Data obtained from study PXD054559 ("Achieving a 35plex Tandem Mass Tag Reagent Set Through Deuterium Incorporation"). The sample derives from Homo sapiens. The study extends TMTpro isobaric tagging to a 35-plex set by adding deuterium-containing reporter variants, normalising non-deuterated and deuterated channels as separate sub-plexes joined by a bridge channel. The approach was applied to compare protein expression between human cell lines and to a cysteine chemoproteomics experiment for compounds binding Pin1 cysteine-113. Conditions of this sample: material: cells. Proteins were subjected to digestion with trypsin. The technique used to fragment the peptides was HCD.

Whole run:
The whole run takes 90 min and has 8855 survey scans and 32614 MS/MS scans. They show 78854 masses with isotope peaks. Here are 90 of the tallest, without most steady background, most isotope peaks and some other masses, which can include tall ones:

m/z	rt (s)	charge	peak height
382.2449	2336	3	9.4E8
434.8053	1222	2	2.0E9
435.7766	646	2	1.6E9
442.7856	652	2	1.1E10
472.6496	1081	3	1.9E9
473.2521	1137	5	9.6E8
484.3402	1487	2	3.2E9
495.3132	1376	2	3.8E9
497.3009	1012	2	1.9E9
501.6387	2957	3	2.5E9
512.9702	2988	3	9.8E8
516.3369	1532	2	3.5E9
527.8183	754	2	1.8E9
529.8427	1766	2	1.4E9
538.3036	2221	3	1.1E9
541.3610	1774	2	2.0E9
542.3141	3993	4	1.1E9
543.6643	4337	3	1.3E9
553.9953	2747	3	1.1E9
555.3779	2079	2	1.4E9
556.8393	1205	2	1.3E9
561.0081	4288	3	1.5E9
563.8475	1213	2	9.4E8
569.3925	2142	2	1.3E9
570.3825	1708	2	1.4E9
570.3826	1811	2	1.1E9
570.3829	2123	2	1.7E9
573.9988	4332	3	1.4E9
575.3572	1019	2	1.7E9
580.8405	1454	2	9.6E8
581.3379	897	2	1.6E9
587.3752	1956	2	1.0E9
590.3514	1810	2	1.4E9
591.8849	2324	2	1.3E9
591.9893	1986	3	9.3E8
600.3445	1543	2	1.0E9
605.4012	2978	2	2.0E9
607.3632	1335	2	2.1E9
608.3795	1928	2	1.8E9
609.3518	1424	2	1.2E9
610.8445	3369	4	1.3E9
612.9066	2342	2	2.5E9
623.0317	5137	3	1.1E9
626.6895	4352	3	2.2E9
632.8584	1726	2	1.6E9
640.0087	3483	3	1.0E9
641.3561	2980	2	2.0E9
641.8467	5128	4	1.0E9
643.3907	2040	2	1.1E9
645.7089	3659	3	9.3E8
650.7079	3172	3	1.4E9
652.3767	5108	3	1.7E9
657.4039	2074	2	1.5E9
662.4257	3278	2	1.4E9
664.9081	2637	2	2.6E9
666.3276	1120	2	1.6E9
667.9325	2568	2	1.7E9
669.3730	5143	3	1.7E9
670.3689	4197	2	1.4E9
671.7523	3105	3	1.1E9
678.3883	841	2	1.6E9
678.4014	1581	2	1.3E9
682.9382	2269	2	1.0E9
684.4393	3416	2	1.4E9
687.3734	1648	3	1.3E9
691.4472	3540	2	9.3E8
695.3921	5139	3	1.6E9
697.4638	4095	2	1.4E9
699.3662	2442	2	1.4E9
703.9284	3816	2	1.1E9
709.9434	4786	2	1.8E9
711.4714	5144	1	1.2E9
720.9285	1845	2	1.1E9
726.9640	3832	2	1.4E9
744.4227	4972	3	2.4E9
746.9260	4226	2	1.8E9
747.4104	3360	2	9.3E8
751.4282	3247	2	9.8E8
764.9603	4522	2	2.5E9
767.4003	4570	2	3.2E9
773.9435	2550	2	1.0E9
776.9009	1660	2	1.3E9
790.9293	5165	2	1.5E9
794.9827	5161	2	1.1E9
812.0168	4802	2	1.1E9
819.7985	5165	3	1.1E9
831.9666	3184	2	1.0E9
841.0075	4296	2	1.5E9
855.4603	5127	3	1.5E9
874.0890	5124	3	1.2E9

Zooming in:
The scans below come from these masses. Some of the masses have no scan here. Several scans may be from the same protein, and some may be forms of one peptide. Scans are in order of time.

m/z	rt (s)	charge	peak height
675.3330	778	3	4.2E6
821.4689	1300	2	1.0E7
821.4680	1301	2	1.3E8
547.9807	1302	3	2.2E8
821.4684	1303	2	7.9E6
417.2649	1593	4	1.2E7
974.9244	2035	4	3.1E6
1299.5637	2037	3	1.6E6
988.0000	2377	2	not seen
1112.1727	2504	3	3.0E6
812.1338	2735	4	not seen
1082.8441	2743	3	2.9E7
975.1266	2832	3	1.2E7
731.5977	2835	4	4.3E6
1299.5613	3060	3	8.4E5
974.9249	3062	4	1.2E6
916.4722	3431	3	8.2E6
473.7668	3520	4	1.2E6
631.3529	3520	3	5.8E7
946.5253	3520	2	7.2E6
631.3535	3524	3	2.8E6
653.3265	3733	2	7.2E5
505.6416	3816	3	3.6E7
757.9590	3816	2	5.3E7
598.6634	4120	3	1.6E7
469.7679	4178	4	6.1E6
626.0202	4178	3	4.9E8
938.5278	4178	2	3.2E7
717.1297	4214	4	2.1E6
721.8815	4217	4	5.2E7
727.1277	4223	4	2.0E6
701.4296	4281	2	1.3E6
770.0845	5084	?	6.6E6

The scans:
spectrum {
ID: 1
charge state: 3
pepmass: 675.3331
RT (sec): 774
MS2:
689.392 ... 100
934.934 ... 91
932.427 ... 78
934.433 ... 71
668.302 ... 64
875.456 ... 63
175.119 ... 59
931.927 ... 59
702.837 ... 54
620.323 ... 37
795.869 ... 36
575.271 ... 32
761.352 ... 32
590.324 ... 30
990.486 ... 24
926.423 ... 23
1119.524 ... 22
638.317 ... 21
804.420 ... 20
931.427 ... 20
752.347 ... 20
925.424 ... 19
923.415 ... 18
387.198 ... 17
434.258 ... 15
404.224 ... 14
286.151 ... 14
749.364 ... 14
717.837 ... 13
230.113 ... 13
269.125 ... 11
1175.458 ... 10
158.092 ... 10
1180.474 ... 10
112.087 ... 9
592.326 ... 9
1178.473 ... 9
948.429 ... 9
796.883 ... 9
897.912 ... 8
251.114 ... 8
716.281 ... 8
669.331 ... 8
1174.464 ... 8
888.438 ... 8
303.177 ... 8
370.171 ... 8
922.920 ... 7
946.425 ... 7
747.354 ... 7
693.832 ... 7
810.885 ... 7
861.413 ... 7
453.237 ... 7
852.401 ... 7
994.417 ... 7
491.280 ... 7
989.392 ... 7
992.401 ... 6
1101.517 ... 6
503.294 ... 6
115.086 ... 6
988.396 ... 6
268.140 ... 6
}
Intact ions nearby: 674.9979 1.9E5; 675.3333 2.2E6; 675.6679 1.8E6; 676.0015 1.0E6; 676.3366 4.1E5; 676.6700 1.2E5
Ions assigned:
175.119	y1
303.177	y2
404.224	y3
503.294	y4
590.324	y5
689.392	y6
804.420	y7
875.456	y8
990.486	y9
1119.524	y10
638.317	y11^2+
702.837	y12^2+
795.869	y14^2+
434.258	b1
491.280	b2
620.323	b3
749.364	b4
453.237	b5^2+
575.271	b7^2+
668.302	b9^2+
717.837	b10^2+
761.352	b11^2+
810.885	b12^2+
861.413	b13^2+
158.092	y1-NH3
286.151	y2-NH3
387.198	y3-NH3
1101.517	y10-H2O
693.832	y12-H2O^2+
888.438	b5-NH3
752.347	b11-H2O^2+
852.401	b13-H2O^2+
592.326	a3
669.331	precursor-H2O^3+
230.113	internal TQ
112.087	imm. R-NH3
Sequences that fit: {"[TMTpro]-EGEEREDADVSVTQR": "99%"}
From: Fanconi anemia group I protein (FANCI, Q9NVI1)

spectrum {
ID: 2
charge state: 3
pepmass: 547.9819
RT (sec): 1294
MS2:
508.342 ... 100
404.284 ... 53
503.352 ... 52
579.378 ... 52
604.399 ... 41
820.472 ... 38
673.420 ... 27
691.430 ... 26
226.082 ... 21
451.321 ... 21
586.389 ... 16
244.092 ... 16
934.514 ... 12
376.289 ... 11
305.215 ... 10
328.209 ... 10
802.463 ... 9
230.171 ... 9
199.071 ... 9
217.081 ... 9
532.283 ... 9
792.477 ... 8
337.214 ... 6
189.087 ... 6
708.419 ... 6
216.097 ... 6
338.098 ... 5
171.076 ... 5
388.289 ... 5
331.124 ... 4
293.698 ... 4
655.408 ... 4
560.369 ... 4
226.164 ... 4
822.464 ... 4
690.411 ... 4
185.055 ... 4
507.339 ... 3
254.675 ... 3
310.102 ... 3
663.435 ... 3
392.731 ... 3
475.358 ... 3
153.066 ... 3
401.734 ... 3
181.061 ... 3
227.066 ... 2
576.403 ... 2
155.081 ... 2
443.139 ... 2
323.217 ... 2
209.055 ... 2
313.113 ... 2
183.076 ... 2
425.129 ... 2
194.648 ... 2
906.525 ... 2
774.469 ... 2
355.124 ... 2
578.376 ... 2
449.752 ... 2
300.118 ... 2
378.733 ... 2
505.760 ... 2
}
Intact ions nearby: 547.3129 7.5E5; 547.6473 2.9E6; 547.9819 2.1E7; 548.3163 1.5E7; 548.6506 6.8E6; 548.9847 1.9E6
Ions assigned:
451.321	y1
226.164	y1^2+
508.342	y2
254.675	y2^2+
579.378	y3
708.419	y4
822.464	y5
404.284	b1
503.352	b2
604.399	b3
691.430	b4
820.472	b5
934.514	b6
690.411	y4-H2O
586.389	b3-H2O
673.420	b4-H2O
802.463	b5-H2O
376.289	a1
475.358	a2
576.403	a3
663.435	a4
792.477	a5
906.525	a6
171.076	internal TS-H2O
189.087	internal TS
199.071	internal SE-H2O
216.097	internal EN-CO
217.081	internal SE
226.082	internal EN-H2O
244.092	internal EN
313.113	internal SEN-H2O
331.124	internal SEN
305.215	cleaved tag
Sequences that fit: {"[TMTpro]-VVTSENEAGK[TMTpro]": "99%"}
From: Nuclear autoantigenic sperm protein (NASP, P49321)

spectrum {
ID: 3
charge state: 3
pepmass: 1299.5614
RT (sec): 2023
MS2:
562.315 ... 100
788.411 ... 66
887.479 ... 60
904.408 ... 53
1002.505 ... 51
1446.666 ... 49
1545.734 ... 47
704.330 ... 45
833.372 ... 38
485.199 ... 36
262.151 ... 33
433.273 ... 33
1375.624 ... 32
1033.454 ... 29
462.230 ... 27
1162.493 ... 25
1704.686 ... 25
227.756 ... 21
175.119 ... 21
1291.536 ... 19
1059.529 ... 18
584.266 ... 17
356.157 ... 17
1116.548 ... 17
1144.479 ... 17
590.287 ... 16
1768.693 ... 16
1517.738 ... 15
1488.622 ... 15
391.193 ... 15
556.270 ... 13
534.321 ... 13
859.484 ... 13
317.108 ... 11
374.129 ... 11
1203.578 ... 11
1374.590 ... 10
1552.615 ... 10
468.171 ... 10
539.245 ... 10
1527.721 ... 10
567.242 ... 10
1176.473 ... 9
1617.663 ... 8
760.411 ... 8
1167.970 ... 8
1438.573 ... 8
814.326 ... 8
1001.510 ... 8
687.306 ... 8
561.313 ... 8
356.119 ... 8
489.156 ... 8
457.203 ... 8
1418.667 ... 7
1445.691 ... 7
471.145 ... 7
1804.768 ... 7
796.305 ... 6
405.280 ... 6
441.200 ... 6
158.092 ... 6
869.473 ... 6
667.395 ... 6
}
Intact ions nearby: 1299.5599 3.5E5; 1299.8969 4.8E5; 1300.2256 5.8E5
Ions assigned:
175.119	y1
262.151	y2
391.193	y3
462.230	y4
590.287	y5
704.330	y6
833.372	y7
904.408	y8
1033.454	y9
1162.493	y10
1291.536	y11
1438.573	y12
1552.615	y13
1768.693	y15
1176.473	y21^2+
433.273	b1
562.315	b2
788.411	b4
887.479	b5
1002.505	b6
1059.529	b7
1116.548	b8
1203.578	b9
1375.624	b11
1446.666	b12
1545.734	b13
158.092	y1-NH3
687.306	y6-NH3
1144.479	y10-H2O
1488.622	y13-CH4SO
1617.663	y14-CH4SO
1704.686	y15-CH4SO
1167.970	y21-NH3^2+
869.473	b5-H2O
1527.721	b13-H2O
405.280	a1
534.321	a2
760.411	a4
859.484	a5
1418.667	a12
1517.738	a13
317.108	internal N[Deamidated]GGS
356.157	internal PSGN
441.200	internal PEVN[Deamidated]
485.199	internal PSGNE
584.266	internal PSGNEV
Sequences that fit: {"[TMTpro]-QEPEVN[Deamidated]GGSGDAVPSGNEVSENM[Oxidation]EEEAENQAESR": "99%"}
From: Nuclear autoantigenic sperm protein (NASP, P49321)

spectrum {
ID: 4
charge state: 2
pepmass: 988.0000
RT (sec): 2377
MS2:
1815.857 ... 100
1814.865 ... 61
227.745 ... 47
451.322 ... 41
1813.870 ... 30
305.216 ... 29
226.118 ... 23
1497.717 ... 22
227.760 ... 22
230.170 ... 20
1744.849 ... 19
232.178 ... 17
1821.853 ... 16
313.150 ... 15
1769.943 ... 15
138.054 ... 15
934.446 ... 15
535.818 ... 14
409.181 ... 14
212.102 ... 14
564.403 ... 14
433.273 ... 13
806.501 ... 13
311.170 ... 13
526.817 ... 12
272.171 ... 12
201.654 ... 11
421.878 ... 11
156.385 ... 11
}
Ions assigned: none made
Sequences that fit: none found

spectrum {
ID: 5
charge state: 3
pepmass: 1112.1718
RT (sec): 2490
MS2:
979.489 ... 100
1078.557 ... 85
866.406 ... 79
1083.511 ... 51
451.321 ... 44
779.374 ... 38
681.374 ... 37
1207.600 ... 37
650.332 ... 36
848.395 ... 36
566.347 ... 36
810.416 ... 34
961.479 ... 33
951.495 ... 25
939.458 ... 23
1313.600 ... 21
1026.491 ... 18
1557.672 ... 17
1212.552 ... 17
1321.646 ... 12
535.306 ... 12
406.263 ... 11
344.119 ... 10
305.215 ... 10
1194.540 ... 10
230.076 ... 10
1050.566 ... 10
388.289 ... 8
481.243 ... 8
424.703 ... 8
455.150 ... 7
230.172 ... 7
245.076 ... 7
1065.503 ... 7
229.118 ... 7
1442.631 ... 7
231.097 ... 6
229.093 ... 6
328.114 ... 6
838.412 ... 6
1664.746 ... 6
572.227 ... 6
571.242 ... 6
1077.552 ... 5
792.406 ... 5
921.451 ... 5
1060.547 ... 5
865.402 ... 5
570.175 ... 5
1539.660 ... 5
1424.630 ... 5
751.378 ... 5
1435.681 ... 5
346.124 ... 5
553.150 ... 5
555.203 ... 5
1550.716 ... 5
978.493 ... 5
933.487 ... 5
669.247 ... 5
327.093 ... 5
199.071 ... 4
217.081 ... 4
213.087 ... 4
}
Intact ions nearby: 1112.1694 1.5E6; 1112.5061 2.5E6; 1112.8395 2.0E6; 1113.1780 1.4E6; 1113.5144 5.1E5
Ions assigned:
451.321	y1
566.347	y2
681.374	y3
810.416	y4
939.458	y5
1026.491	y6
1083.511	y7
1212.552	y8
1313.600	y9
1557.672	y11
406.263	b1
535.306	b2
650.332	b3
779.374	b4
866.406	b5
979.489	b6
1078.557	b7
1207.600	b8
1321.646	b9
1435.681	b10
1550.716	b11
1664.746	b12
792.406	y4-H2O
921.451	y5-H2O
1065.503	y7-H2O
1194.540	y8-H2O
1424.630	y10-H2O
1539.660	y11-H2O
848.395	b5-H2O
961.479	b6-H2O
1060.547	b7-H2O
751.378	a4
838.412	a5
951.495	a6
1050.566	a7
199.071	internal ES-H2O
213.087	internal ET-H2O
217.081	internal ES
229.093	internal NN
229.118	internal VE
230.076	internal ND
231.097	internal ET
245.076	internal ED
328.114	internal DET-H2O
344.119	internal NND
346.124	internal DET
305.215	cleaved tag
Sequences that fit: {"[TMTpro]-TEDESLVENNDNIDETEGSEEDDK[TMTpro]": "99%"}
From: a variant or close relative of Nuclear autoantigenic sperm protein (NASP, P49321)

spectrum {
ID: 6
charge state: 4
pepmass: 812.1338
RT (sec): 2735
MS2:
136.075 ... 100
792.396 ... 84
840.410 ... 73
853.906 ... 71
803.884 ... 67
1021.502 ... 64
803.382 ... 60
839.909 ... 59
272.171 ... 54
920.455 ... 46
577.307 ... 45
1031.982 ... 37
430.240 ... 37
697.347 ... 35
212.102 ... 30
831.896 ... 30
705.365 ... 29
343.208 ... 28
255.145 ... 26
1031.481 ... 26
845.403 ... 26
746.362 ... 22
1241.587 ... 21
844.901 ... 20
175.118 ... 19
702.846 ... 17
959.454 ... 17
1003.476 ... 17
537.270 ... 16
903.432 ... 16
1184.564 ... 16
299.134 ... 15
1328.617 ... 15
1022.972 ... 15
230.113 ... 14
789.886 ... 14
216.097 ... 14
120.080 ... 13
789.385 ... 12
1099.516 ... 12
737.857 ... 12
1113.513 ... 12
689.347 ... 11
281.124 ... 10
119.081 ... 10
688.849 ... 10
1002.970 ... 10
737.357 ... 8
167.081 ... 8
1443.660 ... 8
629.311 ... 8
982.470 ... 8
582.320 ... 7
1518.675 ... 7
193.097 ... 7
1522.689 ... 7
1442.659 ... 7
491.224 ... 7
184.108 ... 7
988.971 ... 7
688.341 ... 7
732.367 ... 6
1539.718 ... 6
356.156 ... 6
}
Ions assigned:
175.118	y1
272.171	y2
343.208	y3
430.240	y4
577.307	y5
705.365	y6
792.396	y7
920.455	y8
1021.502	y9
1184.564	y10
1241.587	y11
1328.617	y12
1442.659	y13
1539.718	y14
582.320	b3
697.347	b4
537.270	b7^2+
629.311	b9^2+
702.846	b10^2+
746.362	b11^2+
803.382	b12^2+
853.906	b13^2+
959.454	b15^2+
1002.970	b16^2+
1031.481	b17^2+
255.145	y2-NH3
688.341	y6-NH3
903.432	y8-NH3
1522.689	y14-NH3
737.357	b11-H2O^2+
844.901	b13-H2O^2+
1022.972	b17-NH3^2+
184.108	internal PN-CO
212.102	internal PN
216.097	internal NT
230.113	internal TQ
281.124	internal PNS-H2O
299.134	internal PNS
356.156	internal PNSG
491.224	internal QSQF
120.080	imm. F
136.075	imm. Y
737.857	b11-H2O^2+ 13C
803.884	b12^2+ 13C
845.403	b13-H2O^2+ 13C
1003.476	b16^2+ 13C
1031.982	b17^2+ 13C
1443.660	y13 13C
Sequences that fit: {"[TMTpro]-GGYDGYRPSFSNTPNSGYTQSQFSAPR": "99%"}
From: Caprin-1 (CAPRIN1, Q14444)

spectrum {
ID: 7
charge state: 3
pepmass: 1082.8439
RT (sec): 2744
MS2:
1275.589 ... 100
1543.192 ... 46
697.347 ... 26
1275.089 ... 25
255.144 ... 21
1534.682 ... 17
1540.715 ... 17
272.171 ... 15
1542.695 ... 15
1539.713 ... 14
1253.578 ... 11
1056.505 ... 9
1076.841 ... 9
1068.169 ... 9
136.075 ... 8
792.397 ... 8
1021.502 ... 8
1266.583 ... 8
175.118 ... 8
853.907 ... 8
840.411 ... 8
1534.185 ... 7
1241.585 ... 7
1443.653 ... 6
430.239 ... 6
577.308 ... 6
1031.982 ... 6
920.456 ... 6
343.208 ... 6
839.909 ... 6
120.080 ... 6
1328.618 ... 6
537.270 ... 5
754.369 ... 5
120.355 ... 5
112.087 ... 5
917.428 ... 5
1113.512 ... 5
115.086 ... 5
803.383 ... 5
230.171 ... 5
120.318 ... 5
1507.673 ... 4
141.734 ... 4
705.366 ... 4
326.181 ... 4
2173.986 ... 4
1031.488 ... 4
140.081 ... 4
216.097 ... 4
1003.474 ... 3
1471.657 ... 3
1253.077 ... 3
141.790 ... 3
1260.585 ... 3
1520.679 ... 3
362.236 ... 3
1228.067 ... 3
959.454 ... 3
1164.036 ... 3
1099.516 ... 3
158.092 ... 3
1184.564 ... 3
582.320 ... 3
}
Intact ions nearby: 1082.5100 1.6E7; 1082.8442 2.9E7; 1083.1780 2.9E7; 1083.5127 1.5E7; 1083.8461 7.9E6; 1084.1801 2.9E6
Compared with scan 6, this peptide measures about 1.00 Da heavier. The peaks in common include scan 6's y5, y6, y7, y8, y9, y10, y11 and y12. Shifted by that mass, divided by the ion's charge: scan 6's b16^2+ to 1003.474, b17^2+ to 1031.982, y13 to 1443.653, y14 to 1540.715.
Ions assigned:
175.118	y1
272.171	y2
343.208	y3
430.239	y4
577.308	y5
705.366	y6
792.397	y7
920.456	y8
1021.502	y9
1184.564	y10
1241.585	y11
1328.618	y12
1443.653	y13
1540.715	y14
2173.986	y20
1275.589	y23^2+
362.236	b1
582.320	b3
697.347	b4
754.369	b5
917.428	b6
537.270	b7^2+
803.383	b12^2+
853.907	b13^2+
1003.474	b16^2+
1031.982	b17^2+
1113.512	b18^2+
1164.036	b19^2+
1228.067	b20^2+
158.092	y1-NH3
255.144	y2-NH3
326.181	y3-NH3
1266.583	y23-H2O^2+
1056.505	b7-NH3
1076.841	precursor-H2O^3+
216.097	internal NT
112.087	imm. R-NH3
120.080	imm. F
136.075	imm. Y
Sequences that fit: {"[TMTpro]-GGYDGYRPSFSNTPN[Deamidated]SGYTQSQFSAPR": "75%", "[TMTpro]-GGYDGYRPSFSNTPNSGYTQSQFSAPR as its M+1 isotope": "20%"}
A deamidated peptide is hard to tell from a heavier isotope of the unmodified one.
From: Caprin-1 (CAPRIN1, Q14444)

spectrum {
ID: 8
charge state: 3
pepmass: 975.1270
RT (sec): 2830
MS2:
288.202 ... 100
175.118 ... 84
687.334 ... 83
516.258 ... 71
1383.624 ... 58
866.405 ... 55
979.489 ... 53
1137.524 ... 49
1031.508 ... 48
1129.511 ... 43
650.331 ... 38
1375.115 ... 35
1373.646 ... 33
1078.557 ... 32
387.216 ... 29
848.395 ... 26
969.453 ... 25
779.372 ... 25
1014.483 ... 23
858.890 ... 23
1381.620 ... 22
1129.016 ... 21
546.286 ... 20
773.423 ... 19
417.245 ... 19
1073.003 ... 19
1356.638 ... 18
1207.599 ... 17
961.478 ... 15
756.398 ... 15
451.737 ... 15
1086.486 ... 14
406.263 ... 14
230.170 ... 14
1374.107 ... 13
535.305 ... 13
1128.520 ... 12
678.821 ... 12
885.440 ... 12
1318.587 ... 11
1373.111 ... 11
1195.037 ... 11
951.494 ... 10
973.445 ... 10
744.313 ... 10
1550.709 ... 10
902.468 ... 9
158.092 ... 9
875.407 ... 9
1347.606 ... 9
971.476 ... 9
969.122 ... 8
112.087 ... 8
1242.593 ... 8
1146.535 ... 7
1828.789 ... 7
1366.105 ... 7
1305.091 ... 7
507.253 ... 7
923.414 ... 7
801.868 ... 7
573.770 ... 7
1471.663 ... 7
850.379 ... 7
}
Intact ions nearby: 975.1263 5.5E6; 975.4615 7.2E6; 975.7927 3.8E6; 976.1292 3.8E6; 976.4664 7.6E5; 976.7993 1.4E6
Ions assigned:
175.118	y1
288.202	y2
417.245	y3
546.286	y4
773.423	y6
387.216	y6^2+
902.468	y7
451.737	y7^2+
1031.508	y8
516.258	y8^2+
1146.535	y9
573.770	y9^2+
687.334	y11^2+
801.868	y13^2+
858.890	y14^2+
923.414	y15^2+
1073.003	y18^2+
1137.524	y19^2+
1195.037	y20^2+
406.263	b1
535.305	b2
650.331	b3
779.372	b4
866.405	b5
979.489	b6
1078.557	b7
1207.599	b8
1550.709	b11
1318.587	b20^2+
158.092	y1-NH3
756.398	y6-NH3
885.440	y7-NH3
1014.483	y8-NH3
507.253	y8-H2O^2+
1128.520	y9-H2O
1129.511	y9-NH3
1242.593	y10-NH3
1356.638	y11-NH3
678.821	y11-NH3^2+
1471.663	y12-NH3
850.379	y14-NH3^2+
1828.789	y15-NH3
1129.016	y19-NH3^2+
848.395	b5-H2O
961.478	b6-H2O
951.494	a6
969.122	precursor-H2O^3+
969.453	precursor-NH3^3+
112.087	imm. R-NH3
Sequences that fit: {"[TMTpro]-TEDESLVENNDNIDEEAREELR": "99%"}
From: Nuclear autoantigenic sperm protein (NASP, P49321)

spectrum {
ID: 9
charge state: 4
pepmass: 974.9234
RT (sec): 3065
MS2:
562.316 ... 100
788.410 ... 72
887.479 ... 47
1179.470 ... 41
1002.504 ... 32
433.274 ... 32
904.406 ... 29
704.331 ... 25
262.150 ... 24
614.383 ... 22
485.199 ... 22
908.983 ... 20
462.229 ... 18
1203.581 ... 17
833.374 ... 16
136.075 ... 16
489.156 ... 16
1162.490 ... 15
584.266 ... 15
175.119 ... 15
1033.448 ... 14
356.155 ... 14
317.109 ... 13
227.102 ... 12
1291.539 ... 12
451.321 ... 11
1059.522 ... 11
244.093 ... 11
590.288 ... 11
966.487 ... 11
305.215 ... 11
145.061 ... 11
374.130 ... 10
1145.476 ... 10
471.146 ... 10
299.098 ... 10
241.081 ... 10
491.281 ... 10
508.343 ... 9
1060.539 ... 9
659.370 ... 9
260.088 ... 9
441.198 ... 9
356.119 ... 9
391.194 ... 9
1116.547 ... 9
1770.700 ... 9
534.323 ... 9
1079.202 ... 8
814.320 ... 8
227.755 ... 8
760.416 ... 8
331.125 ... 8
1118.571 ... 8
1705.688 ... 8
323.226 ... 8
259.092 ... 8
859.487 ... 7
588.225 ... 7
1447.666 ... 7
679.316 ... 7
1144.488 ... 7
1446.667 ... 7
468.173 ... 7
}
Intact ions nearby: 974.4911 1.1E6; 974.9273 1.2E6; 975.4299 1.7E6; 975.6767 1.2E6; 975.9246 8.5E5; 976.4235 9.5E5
The same neutral mass as scan 3, in a different charge state, but 17 min later. The peaks in common include that scan's y4, y5, y6, y7, y8, y9, y10 and y11.
Ions assigned:
175.119	y1
262.150	y2
391.194	y3
462.229	y4
590.288	y5
704.331	y6
833.374	y7
904.406	y8
1033.448	y9
1162.490	y10
1291.539	y11
433.274	b1
562.316	b2
659.370	b3
788.410	b4
887.479	b5
1002.504	b6
1059.522	b7
1116.547	b8
1203.581	b9
1446.667	b12
1144.488	y10-H2O
1145.476	y10-NH3
534.323	a2
760.416	a4
859.487	a5
145.061	internal GS
227.102	internal EP
241.081	internal EE-H2O
244.093	internal NE
259.092	internal EE
260.088	internal SGD
317.109	internal N[Deamidated]GGS
331.125	internal SEN
356.155	internal PSGN
441.198	internal PEVN[Deamidated]
485.199	internal PSGNE
584.266	internal PSGNEV
305.215	cleaved tag
1447.666	b12 13C
Sequences that fit: {"[TMTpro]-QEPEVN[Deamidated]GGSGDAVPSGNEVSENM[Oxidation]EEEAENQAESR": "98%"}
From: Nuclear autoantigenic sperm protein (NASP, P49321)

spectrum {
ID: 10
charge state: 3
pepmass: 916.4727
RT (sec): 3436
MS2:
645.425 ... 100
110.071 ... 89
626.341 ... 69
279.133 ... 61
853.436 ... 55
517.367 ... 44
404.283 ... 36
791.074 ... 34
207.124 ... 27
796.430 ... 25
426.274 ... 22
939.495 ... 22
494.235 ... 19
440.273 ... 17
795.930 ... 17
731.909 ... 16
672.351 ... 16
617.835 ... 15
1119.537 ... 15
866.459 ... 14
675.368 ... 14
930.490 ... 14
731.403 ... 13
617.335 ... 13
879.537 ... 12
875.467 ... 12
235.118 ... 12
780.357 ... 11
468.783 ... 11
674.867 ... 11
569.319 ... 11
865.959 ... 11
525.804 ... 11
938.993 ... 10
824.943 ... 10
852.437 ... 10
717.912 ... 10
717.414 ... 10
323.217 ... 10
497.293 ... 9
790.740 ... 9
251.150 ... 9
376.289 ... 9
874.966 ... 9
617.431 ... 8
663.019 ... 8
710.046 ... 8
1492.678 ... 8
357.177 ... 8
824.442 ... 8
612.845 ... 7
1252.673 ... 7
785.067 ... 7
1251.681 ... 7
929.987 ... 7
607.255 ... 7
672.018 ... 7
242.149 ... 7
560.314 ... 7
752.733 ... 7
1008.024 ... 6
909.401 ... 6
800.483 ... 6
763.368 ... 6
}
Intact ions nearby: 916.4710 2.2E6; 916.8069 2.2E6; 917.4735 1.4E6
Ions assigned:
279.133	y2
404.283	b1
517.367	b2
645.425	b3
879.537	b5
440.273	b5^2+
468.783	b6^2+
497.293	b7^2+
525.804	b8^2+
569.319	b9^2+
1251.681	b10
626.341	b10^2+
674.867	b11^2+
731.403	b12^2+
795.930	b13^2+
824.442	b14^2+
874.966	b15^2+
938.993	b16^2+
560.314	b9-H2O^2+
617.335	b10-H2O^2+
617.835	b10-NH3^2+
865.959	b15-H2O^2+
866.459	b15-NH3^2+
929.987	b16-H2O^2+
376.289	a1
617.431	a3
207.124	internal PH-CO
235.118	internal PH
242.149	internal IQ
251.150	internal HL
357.177	internal LQD
494.235	internal HLQD
110.071	imm. H
675.368	b11^2+ 13C
731.909	b12^2+ 13C
796.430	b13^2+ 13C
824.943	b14^2+ 13C
875.467	b15^2+ 13C
930.490	b16-H2O^2+ 13C
939.495	b16^2+ 13C
Sequences that fit: {"[TMTpro]-VIQPHGGGSNPLEGTQHLQDVPY": "99%"}
From: Desmoglein-2 (DSG2, Q14126)

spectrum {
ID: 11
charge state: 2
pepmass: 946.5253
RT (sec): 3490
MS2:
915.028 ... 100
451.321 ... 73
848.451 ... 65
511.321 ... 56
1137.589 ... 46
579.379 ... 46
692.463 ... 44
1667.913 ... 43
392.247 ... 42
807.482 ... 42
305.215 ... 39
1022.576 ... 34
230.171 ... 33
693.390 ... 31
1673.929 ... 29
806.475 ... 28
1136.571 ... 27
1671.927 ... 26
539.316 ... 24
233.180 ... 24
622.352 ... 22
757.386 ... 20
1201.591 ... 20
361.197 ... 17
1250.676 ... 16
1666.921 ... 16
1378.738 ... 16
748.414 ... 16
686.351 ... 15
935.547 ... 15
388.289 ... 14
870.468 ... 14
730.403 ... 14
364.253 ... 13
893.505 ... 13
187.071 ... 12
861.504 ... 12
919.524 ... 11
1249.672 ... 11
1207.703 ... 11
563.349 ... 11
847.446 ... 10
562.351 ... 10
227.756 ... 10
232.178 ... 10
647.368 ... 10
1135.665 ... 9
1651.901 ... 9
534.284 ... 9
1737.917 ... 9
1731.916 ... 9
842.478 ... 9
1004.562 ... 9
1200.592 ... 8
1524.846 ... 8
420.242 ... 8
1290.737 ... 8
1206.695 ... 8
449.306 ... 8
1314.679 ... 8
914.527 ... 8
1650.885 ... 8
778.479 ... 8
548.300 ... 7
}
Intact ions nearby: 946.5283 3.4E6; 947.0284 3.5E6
Ions assigned:
451.321	y1
579.379	y2
692.463	y3
807.482	y4
935.547	y5
1022.576	y6
1135.665	y7
1206.695	y8
392.247	b1
539.316	b2
686.351	b3
757.386	b4
870.468	b5
1200.592	b8
562.351	y2-NH3
1004.562	y6-H2O
622.352	b3-CH4SO
693.390	b4-CH4SO
806.475	b5-CH4SO
893.505	b6-CH4SO
1249.672	b9-CH4SO
364.253	a1
511.321	a2
842.478	a5
914.527	precursor-CH4SO^2+
305.215	cleaved tag
1207.703	y8 13C
1250.676	b9-CH4SO 13C
Sequences that fit: {"[TMTpro]-SFM[Oxidation]ALSQDIQK[TMTpro]": "99%"}
From: Caprin-1 (CAPRIN1, Q14444)

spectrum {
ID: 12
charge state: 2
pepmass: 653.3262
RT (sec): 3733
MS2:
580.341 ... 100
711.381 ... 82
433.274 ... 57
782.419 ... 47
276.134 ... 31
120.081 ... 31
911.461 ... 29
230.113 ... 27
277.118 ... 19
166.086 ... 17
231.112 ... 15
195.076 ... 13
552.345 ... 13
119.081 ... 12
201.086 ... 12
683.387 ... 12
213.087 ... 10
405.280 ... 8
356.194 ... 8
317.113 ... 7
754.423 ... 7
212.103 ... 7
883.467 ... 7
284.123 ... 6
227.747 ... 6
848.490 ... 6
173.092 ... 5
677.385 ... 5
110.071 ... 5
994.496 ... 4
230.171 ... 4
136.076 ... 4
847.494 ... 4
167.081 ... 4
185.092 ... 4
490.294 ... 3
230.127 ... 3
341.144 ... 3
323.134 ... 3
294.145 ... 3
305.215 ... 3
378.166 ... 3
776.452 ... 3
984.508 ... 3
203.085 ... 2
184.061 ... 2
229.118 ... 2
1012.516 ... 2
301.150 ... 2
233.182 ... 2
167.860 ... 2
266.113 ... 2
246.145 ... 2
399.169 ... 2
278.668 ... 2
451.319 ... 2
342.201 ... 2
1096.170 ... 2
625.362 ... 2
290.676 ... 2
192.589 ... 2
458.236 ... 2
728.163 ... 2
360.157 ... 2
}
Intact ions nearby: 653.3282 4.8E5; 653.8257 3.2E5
Ions assigned:
166.086	y1
294.145	y2
433.274	b1
580.341	b2
711.381	b3
782.419	b4
911.461	b5
1012.516	b6
276.134	y2-H2O
277.118	y2-NH3
378.166	y3-NH3
994.496	b6-H2O
405.280	a1
552.345	a2
683.387	a3
754.423	a4
883.467	a5
984.508	a6
173.092	internal AE-CO
201.086	internal AE
203.085	internal MA
212.103	internal TQ-H2O
230.113	internal TQ
120.081	imm. F
305.215	cleaved tag
Sequences that fit: {"[TMTpro]-QFMAETQF": "99%"}
From: Caprin-1 (CAPRIN1, Q14444)

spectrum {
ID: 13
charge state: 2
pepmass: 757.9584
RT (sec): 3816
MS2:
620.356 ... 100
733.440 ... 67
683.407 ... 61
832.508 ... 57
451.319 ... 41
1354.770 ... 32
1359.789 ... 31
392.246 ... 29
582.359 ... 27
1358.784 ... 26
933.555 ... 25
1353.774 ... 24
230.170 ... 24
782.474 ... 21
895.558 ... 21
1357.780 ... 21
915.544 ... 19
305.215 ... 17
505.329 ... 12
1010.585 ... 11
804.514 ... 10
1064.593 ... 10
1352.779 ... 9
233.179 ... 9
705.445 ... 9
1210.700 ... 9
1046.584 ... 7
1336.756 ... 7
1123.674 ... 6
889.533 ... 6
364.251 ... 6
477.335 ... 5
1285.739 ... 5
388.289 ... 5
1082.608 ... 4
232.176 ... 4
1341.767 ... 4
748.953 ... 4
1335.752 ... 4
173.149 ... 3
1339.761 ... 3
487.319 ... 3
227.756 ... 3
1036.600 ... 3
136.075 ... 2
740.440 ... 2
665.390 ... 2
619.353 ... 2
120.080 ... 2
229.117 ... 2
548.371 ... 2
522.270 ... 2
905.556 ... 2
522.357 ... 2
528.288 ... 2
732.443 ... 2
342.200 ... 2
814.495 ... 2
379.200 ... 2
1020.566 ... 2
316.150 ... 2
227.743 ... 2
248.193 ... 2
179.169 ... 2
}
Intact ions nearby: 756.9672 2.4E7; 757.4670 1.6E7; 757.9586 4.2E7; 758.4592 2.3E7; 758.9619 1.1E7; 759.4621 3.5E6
Ions assigned:
451.319	y1
582.359	y2
683.407	y3
782.474	y4
895.558	y5
1010.585	y6
1123.674	y7
392.246	b1
505.329	b2
620.356	b3
733.440	b4
832.508	b5
933.555	b6
1064.593	b7
665.390	y3-H2O
487.319	b2-H2O
814.495	b5-H2O
915.544	b6-H2O
1046.584	b7-H2O
364.251	a1
477.335	a2
705.445	a4
804.514	a5
905.556	a6
1036.600	a7
748.953	precursor-H2O^2+
229.117	internal LD
342.200	internal LDL
305.215	cleaved tag
Sequences that fit: {"[TMTpro]-SLDLVTMK[TMTpro]": "99%"}
From: Septin-6 (SEPTIN6, Q14141) (or a close relative)

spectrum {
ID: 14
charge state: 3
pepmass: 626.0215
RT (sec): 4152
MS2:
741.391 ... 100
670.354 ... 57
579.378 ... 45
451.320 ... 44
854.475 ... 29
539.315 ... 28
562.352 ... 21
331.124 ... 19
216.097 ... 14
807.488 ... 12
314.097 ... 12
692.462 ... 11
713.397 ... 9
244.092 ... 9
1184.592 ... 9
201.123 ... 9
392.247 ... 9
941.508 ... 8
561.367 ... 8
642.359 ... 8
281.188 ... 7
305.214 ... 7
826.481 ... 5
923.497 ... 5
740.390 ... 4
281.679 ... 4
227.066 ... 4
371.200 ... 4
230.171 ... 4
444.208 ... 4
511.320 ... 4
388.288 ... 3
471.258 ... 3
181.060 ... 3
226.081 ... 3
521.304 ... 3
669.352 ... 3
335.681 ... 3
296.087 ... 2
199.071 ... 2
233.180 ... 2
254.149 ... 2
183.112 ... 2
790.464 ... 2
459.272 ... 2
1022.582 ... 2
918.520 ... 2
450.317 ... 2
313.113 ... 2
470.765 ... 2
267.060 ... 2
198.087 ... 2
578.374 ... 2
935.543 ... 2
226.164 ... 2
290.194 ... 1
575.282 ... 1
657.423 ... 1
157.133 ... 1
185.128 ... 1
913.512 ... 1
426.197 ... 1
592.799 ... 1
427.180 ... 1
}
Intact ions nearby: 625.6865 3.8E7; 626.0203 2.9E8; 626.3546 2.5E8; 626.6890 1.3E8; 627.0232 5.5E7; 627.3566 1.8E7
Relative to scan 11, the neutral mass is about 15.99 Da lighter. Shared peaks include scan 11's b1, b2, y1, y2, y3, y4, y5 and y6. Moved by the same mass: scan 11's b3 to 670.354, b4 to 741.391, b5 to 854.475, b8 to 1184.592.
Ions assigned:
451.320	y1
226.164	y1^2+
579.378	y2
290.194	y2^2+
692.462	y3
807.488	y4
935.543	y5
1022.582	y6
392.247	b1
539.315	b2
670.354	b3
741.391	b4
854.475	b5
941.508	b6
1184.592	b8
561.367	y2-H2O
562.352	y2-NH3
281.679	y2-NH3^2+
790.464	y4-NH3
918.520	y5-NH3
459.272	y5-H2O^2+
521.304	b2-H2O
923.497	b6-H2O
511.320	a2
642.359	a3
713.397	a4
826.481	a5
913.512	a6
157.133	internal AL-CO
183.112	internal LS-H2O
185.128	internal AL
198.087	internal SQ-H2O
201.123	internal LS
216.097	internal SQ
244.092	internal QD
313.113	internal SQD-H2O
331.124	internal SQD
444.208	internal LSQD
305.214	cleaved tag
Sequences that fit: {"[TMTpro]-SFMALSQDIQK[TMTpro]": "99%"}
From: Caprin-1 (CAPRIN1, Q14444)

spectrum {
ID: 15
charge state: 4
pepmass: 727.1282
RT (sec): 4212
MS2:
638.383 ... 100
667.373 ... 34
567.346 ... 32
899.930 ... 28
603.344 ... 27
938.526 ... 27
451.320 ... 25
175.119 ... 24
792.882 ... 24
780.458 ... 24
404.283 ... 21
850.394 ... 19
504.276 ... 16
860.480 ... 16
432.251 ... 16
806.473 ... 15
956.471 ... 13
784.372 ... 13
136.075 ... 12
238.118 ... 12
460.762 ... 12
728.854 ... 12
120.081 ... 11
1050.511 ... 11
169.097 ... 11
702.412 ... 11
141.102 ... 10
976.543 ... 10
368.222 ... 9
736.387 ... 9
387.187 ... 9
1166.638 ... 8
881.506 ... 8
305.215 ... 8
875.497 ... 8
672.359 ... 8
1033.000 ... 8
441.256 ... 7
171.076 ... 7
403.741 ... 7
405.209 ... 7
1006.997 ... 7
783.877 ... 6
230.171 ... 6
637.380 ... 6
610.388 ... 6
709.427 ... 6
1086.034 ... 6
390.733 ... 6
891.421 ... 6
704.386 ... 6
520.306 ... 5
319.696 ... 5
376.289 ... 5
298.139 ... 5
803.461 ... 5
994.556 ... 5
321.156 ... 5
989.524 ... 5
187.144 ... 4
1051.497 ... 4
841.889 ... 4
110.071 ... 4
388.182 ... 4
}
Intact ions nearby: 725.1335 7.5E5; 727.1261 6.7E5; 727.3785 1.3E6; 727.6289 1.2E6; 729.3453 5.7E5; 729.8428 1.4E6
Ions assigned: none made
Sequences that fit: no peptide assigned

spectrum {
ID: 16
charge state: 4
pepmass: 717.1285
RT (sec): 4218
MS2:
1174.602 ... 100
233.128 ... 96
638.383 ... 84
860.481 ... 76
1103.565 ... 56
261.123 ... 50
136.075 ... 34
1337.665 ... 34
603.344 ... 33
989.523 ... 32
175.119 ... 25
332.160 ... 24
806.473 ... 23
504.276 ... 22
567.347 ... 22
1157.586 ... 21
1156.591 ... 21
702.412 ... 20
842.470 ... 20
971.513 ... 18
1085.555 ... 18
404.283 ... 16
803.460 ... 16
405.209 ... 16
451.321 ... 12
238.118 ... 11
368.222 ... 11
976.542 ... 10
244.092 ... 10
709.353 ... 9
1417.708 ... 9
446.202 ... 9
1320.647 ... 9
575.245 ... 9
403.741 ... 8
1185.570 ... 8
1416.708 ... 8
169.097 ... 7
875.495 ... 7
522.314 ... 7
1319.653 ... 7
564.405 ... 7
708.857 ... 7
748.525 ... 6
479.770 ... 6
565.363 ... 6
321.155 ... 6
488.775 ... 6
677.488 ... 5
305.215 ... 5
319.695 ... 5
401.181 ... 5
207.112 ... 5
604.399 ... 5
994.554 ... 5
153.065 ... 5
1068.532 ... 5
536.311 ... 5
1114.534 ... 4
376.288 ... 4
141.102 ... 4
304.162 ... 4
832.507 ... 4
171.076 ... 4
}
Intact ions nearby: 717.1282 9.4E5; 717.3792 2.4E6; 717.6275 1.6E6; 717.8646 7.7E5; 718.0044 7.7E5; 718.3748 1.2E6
Ions assigned: none made
Sequences that fit: unidentified

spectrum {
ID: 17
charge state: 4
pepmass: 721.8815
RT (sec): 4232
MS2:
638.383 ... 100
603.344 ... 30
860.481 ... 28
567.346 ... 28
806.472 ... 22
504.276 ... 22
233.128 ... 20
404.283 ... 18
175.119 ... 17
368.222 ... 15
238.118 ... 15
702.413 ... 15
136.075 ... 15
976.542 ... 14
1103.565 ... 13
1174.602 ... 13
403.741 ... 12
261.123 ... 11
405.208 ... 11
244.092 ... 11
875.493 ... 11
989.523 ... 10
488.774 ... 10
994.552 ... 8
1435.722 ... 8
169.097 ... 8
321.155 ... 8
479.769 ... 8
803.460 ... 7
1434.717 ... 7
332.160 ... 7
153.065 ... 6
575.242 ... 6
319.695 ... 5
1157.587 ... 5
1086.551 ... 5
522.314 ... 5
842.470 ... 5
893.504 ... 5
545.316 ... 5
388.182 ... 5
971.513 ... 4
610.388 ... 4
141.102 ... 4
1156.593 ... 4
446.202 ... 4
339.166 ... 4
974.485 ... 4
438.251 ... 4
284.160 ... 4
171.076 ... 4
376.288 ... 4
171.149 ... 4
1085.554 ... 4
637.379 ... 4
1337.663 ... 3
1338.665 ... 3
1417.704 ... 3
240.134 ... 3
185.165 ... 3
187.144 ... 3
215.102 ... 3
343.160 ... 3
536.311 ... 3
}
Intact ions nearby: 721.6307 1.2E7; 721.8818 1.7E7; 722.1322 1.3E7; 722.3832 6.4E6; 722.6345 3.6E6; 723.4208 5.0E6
Ions assigned:
175.119	y1
405.208	y3
504.276	y4
603.344	y5
702.413	y6
803.460	y7
860.481	y8
989.523	y9
1103.565	y10
1174.602	y11
1337.663	y12
1434.717	y13
404.283	b1
567.346	b2
638.383	b3
806.472	b5
893.504	b6
994.552	b7
388.182	y3-NH3
842.470	y8-H2O
971.513	y9-H2O
1085.554	y10-H2O
1156.593	y11-H2O
1157.587	y11-NH3
1417.704	y13-NH3
875.493	b6-H2O
976.542	b7-H2O
376.288	a1
610.388	a3
141.102	internal AP-CO
169.097	internal AP
215.102	internal VD
233.128	internal PY-CO
240.134	internal APA
244.092	internal DQ
261.123	internal PY
332.160	internal YAP
343.160	internal VDQ
446.202	internal PYAN
575.242	internal PYANE
136.075	imm. Y
1086.551	y10-H2O 13C
1338.665	y12 13C
1435.722	y13 13C
Sequences that fit: {"[TMTpro]-VYAPASTLVDQPYANEGTVVVTER as its M+1 isotope": "98%"}
From: Desmoglein-2 (DSG2, Q14126)

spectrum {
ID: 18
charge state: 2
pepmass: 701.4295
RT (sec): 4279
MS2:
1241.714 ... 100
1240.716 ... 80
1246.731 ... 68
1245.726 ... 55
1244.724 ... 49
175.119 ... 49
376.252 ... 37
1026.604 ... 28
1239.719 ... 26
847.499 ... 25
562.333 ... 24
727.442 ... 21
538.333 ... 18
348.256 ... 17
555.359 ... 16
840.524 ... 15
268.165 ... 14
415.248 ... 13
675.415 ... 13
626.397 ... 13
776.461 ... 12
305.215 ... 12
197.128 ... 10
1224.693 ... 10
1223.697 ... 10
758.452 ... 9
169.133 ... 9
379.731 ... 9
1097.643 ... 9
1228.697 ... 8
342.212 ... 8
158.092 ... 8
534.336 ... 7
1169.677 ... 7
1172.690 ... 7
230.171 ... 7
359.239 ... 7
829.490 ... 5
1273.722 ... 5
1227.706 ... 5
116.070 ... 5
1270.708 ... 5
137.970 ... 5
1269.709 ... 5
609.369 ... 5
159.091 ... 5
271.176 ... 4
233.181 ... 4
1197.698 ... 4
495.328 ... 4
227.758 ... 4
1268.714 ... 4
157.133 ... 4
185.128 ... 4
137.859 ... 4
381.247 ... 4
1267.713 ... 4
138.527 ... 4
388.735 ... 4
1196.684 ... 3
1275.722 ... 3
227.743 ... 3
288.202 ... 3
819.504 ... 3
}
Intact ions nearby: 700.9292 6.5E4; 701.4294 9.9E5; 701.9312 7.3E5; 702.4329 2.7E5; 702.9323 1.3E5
Ions assigned:
175.119	y1
288.202	y2
359.239	y3
555.359	y5
626.397	y6
727.442	y7
840.524	y8
1026.604	y9
376.252	b1
562.333	b2
675.415	b3
776.461	b4
847.499	b5
158.092	y1-NH3
271.176	y2-NH3
342.212	y3-NH3
538.333	y5-NH3
609.369	y6-NH3
758.452	b4-H2O
829.490	b5-H2O
348.256	a1
534.336	a2
819.504	a5
268.165	internal APV
381.247	internal PVAL
159.091	imm. W
305.215	cleaved tag
Sequences that fit: {"[TMTpro]-AWITAPVALR": "99%"}
From: Desmoglein-2 (DSG2, Q14126)

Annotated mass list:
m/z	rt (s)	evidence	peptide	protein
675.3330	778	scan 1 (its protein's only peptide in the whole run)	[TMTpro]-EGEEREDADVSVTQR	FANCI (rests on one peptide)
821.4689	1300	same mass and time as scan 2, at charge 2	[TMTpro]-VVTSENEAGK[TMTpro]	NASP
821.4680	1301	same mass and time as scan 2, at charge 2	[TMTpro]-VVTSENEAGK[TMTpro]	NASP
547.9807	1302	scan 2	[TMTpro]-VVTSENEAGK[TMTpro]	NASP
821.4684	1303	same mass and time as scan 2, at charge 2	[TMTpro]-VVTSENEAGK[TMTpro]	NASP
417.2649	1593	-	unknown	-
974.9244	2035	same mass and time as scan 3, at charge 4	[TMTpro]-QEPEVN[Deamidated]GGSGDAVPSGNEVSENM[Oxidation]EEEAENQAESR	NASP
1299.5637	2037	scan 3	[TMTpro]-QEPEVN[Deamidated]GGSGDAVPSGNEVSENM[Oxidation]EEEAENQAESR	NASP
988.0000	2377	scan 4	unknown	-
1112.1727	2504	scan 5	[TMTpro]-TEDESLVENNDNIDETEGSEEDDK[TMTpro]	a variant or close relative of NASP
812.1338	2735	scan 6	[TMTpro]-GGYDGYRPSFSNTPNSGYTQSQFSAPR	CAPRIN1
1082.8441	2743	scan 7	[TMTpro]-GGYDGYRPSFSNTPN[Deamidated]SGYTQSQFSAPR (uncertain)	CAPRIN1
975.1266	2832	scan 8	[TMTpro]-TEDESLVENNDNIDEEAREELR	NASP
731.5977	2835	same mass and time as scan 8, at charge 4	[TMTpro]-TEDESLVENNDNIDEEAREELR	NASP
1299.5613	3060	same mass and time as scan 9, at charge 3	[TMTpro]-QEPEVN[Deamidated]GGSGDAVPSGNEVSENM[Oxidation]EEEAENQAESR	NASP
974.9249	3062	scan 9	[TMTpro]-QEPEVN[Deamidated]GGSGDAVPSGNEVSENM[Oxidation]EEEAENQAESR	NASP
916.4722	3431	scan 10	[TMTpro]-VIQPHGGGSNPLEGTQHLQDVPY	DSG2
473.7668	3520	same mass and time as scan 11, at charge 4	[TMTpro]-SFM[Oxidation]ALSQDIQK[TMTpro]	CAPRIN1
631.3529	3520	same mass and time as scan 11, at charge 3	[TMTpro]-SFM[Oxidation]ALSQDIQK[TMTpro]	CAPRIN1
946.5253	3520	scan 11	[TMTpro]-SFM[Oxidation]ALSQDIQK[TMTpro]	CAPRIN1
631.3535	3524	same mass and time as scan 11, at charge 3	[TMTpro]-SFM[Oxidation]ALSQDIQK[TMTpro]	CAPRIN1
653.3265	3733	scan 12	[TMTpro]-QFMAETQF	CAPRIN1
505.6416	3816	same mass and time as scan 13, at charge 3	[TMTpro]-SLDLVTMK[TMTpro]	SEPTIN6 (or a close relative)
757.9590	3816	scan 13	[TMTpro]-SLDLVTMK[TMTpro]	SEPTIN6 (or a close relative)
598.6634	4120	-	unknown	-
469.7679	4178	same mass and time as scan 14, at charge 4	[TMTpro]-SFMALSQDIQK[TMTpro]	CAPRIN1
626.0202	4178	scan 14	[TMTpro]-SFMALSQDIQK[TMTpro]	CAPRIN1
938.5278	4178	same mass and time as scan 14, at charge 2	[TMTpro]-SFMALSQDIQK[TMTpro]	CAPRIN1
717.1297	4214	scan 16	unknown	-
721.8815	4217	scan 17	[TMTpro]-VYAPASTLVDQPYANEGTVVVTER as its M+1 isotope	DSG2
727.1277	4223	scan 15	unknown	-
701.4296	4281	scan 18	[TMTpro]-AWITAPVALR	DSG2
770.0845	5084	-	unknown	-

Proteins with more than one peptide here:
- Scans 2, 3, 5, 8 and 9: 4 peptides of Nuclear autoantigenic sperm protein (NASP, P49321) or of its close relatives.
- Scans 6, 7, 11, 12 and 14: 3 peptides of Caprin-1 (CAPRIN1, Q14444). These scans cover residues 115-125, 298-305 and 634-660 of its 709 residues.
- Scans 10, 17 and 18: 3 peptides of Desmoglein-2 (DSG2, Q14126). These scans cover residues 50-59 and 967-1013 of its 1118 residues.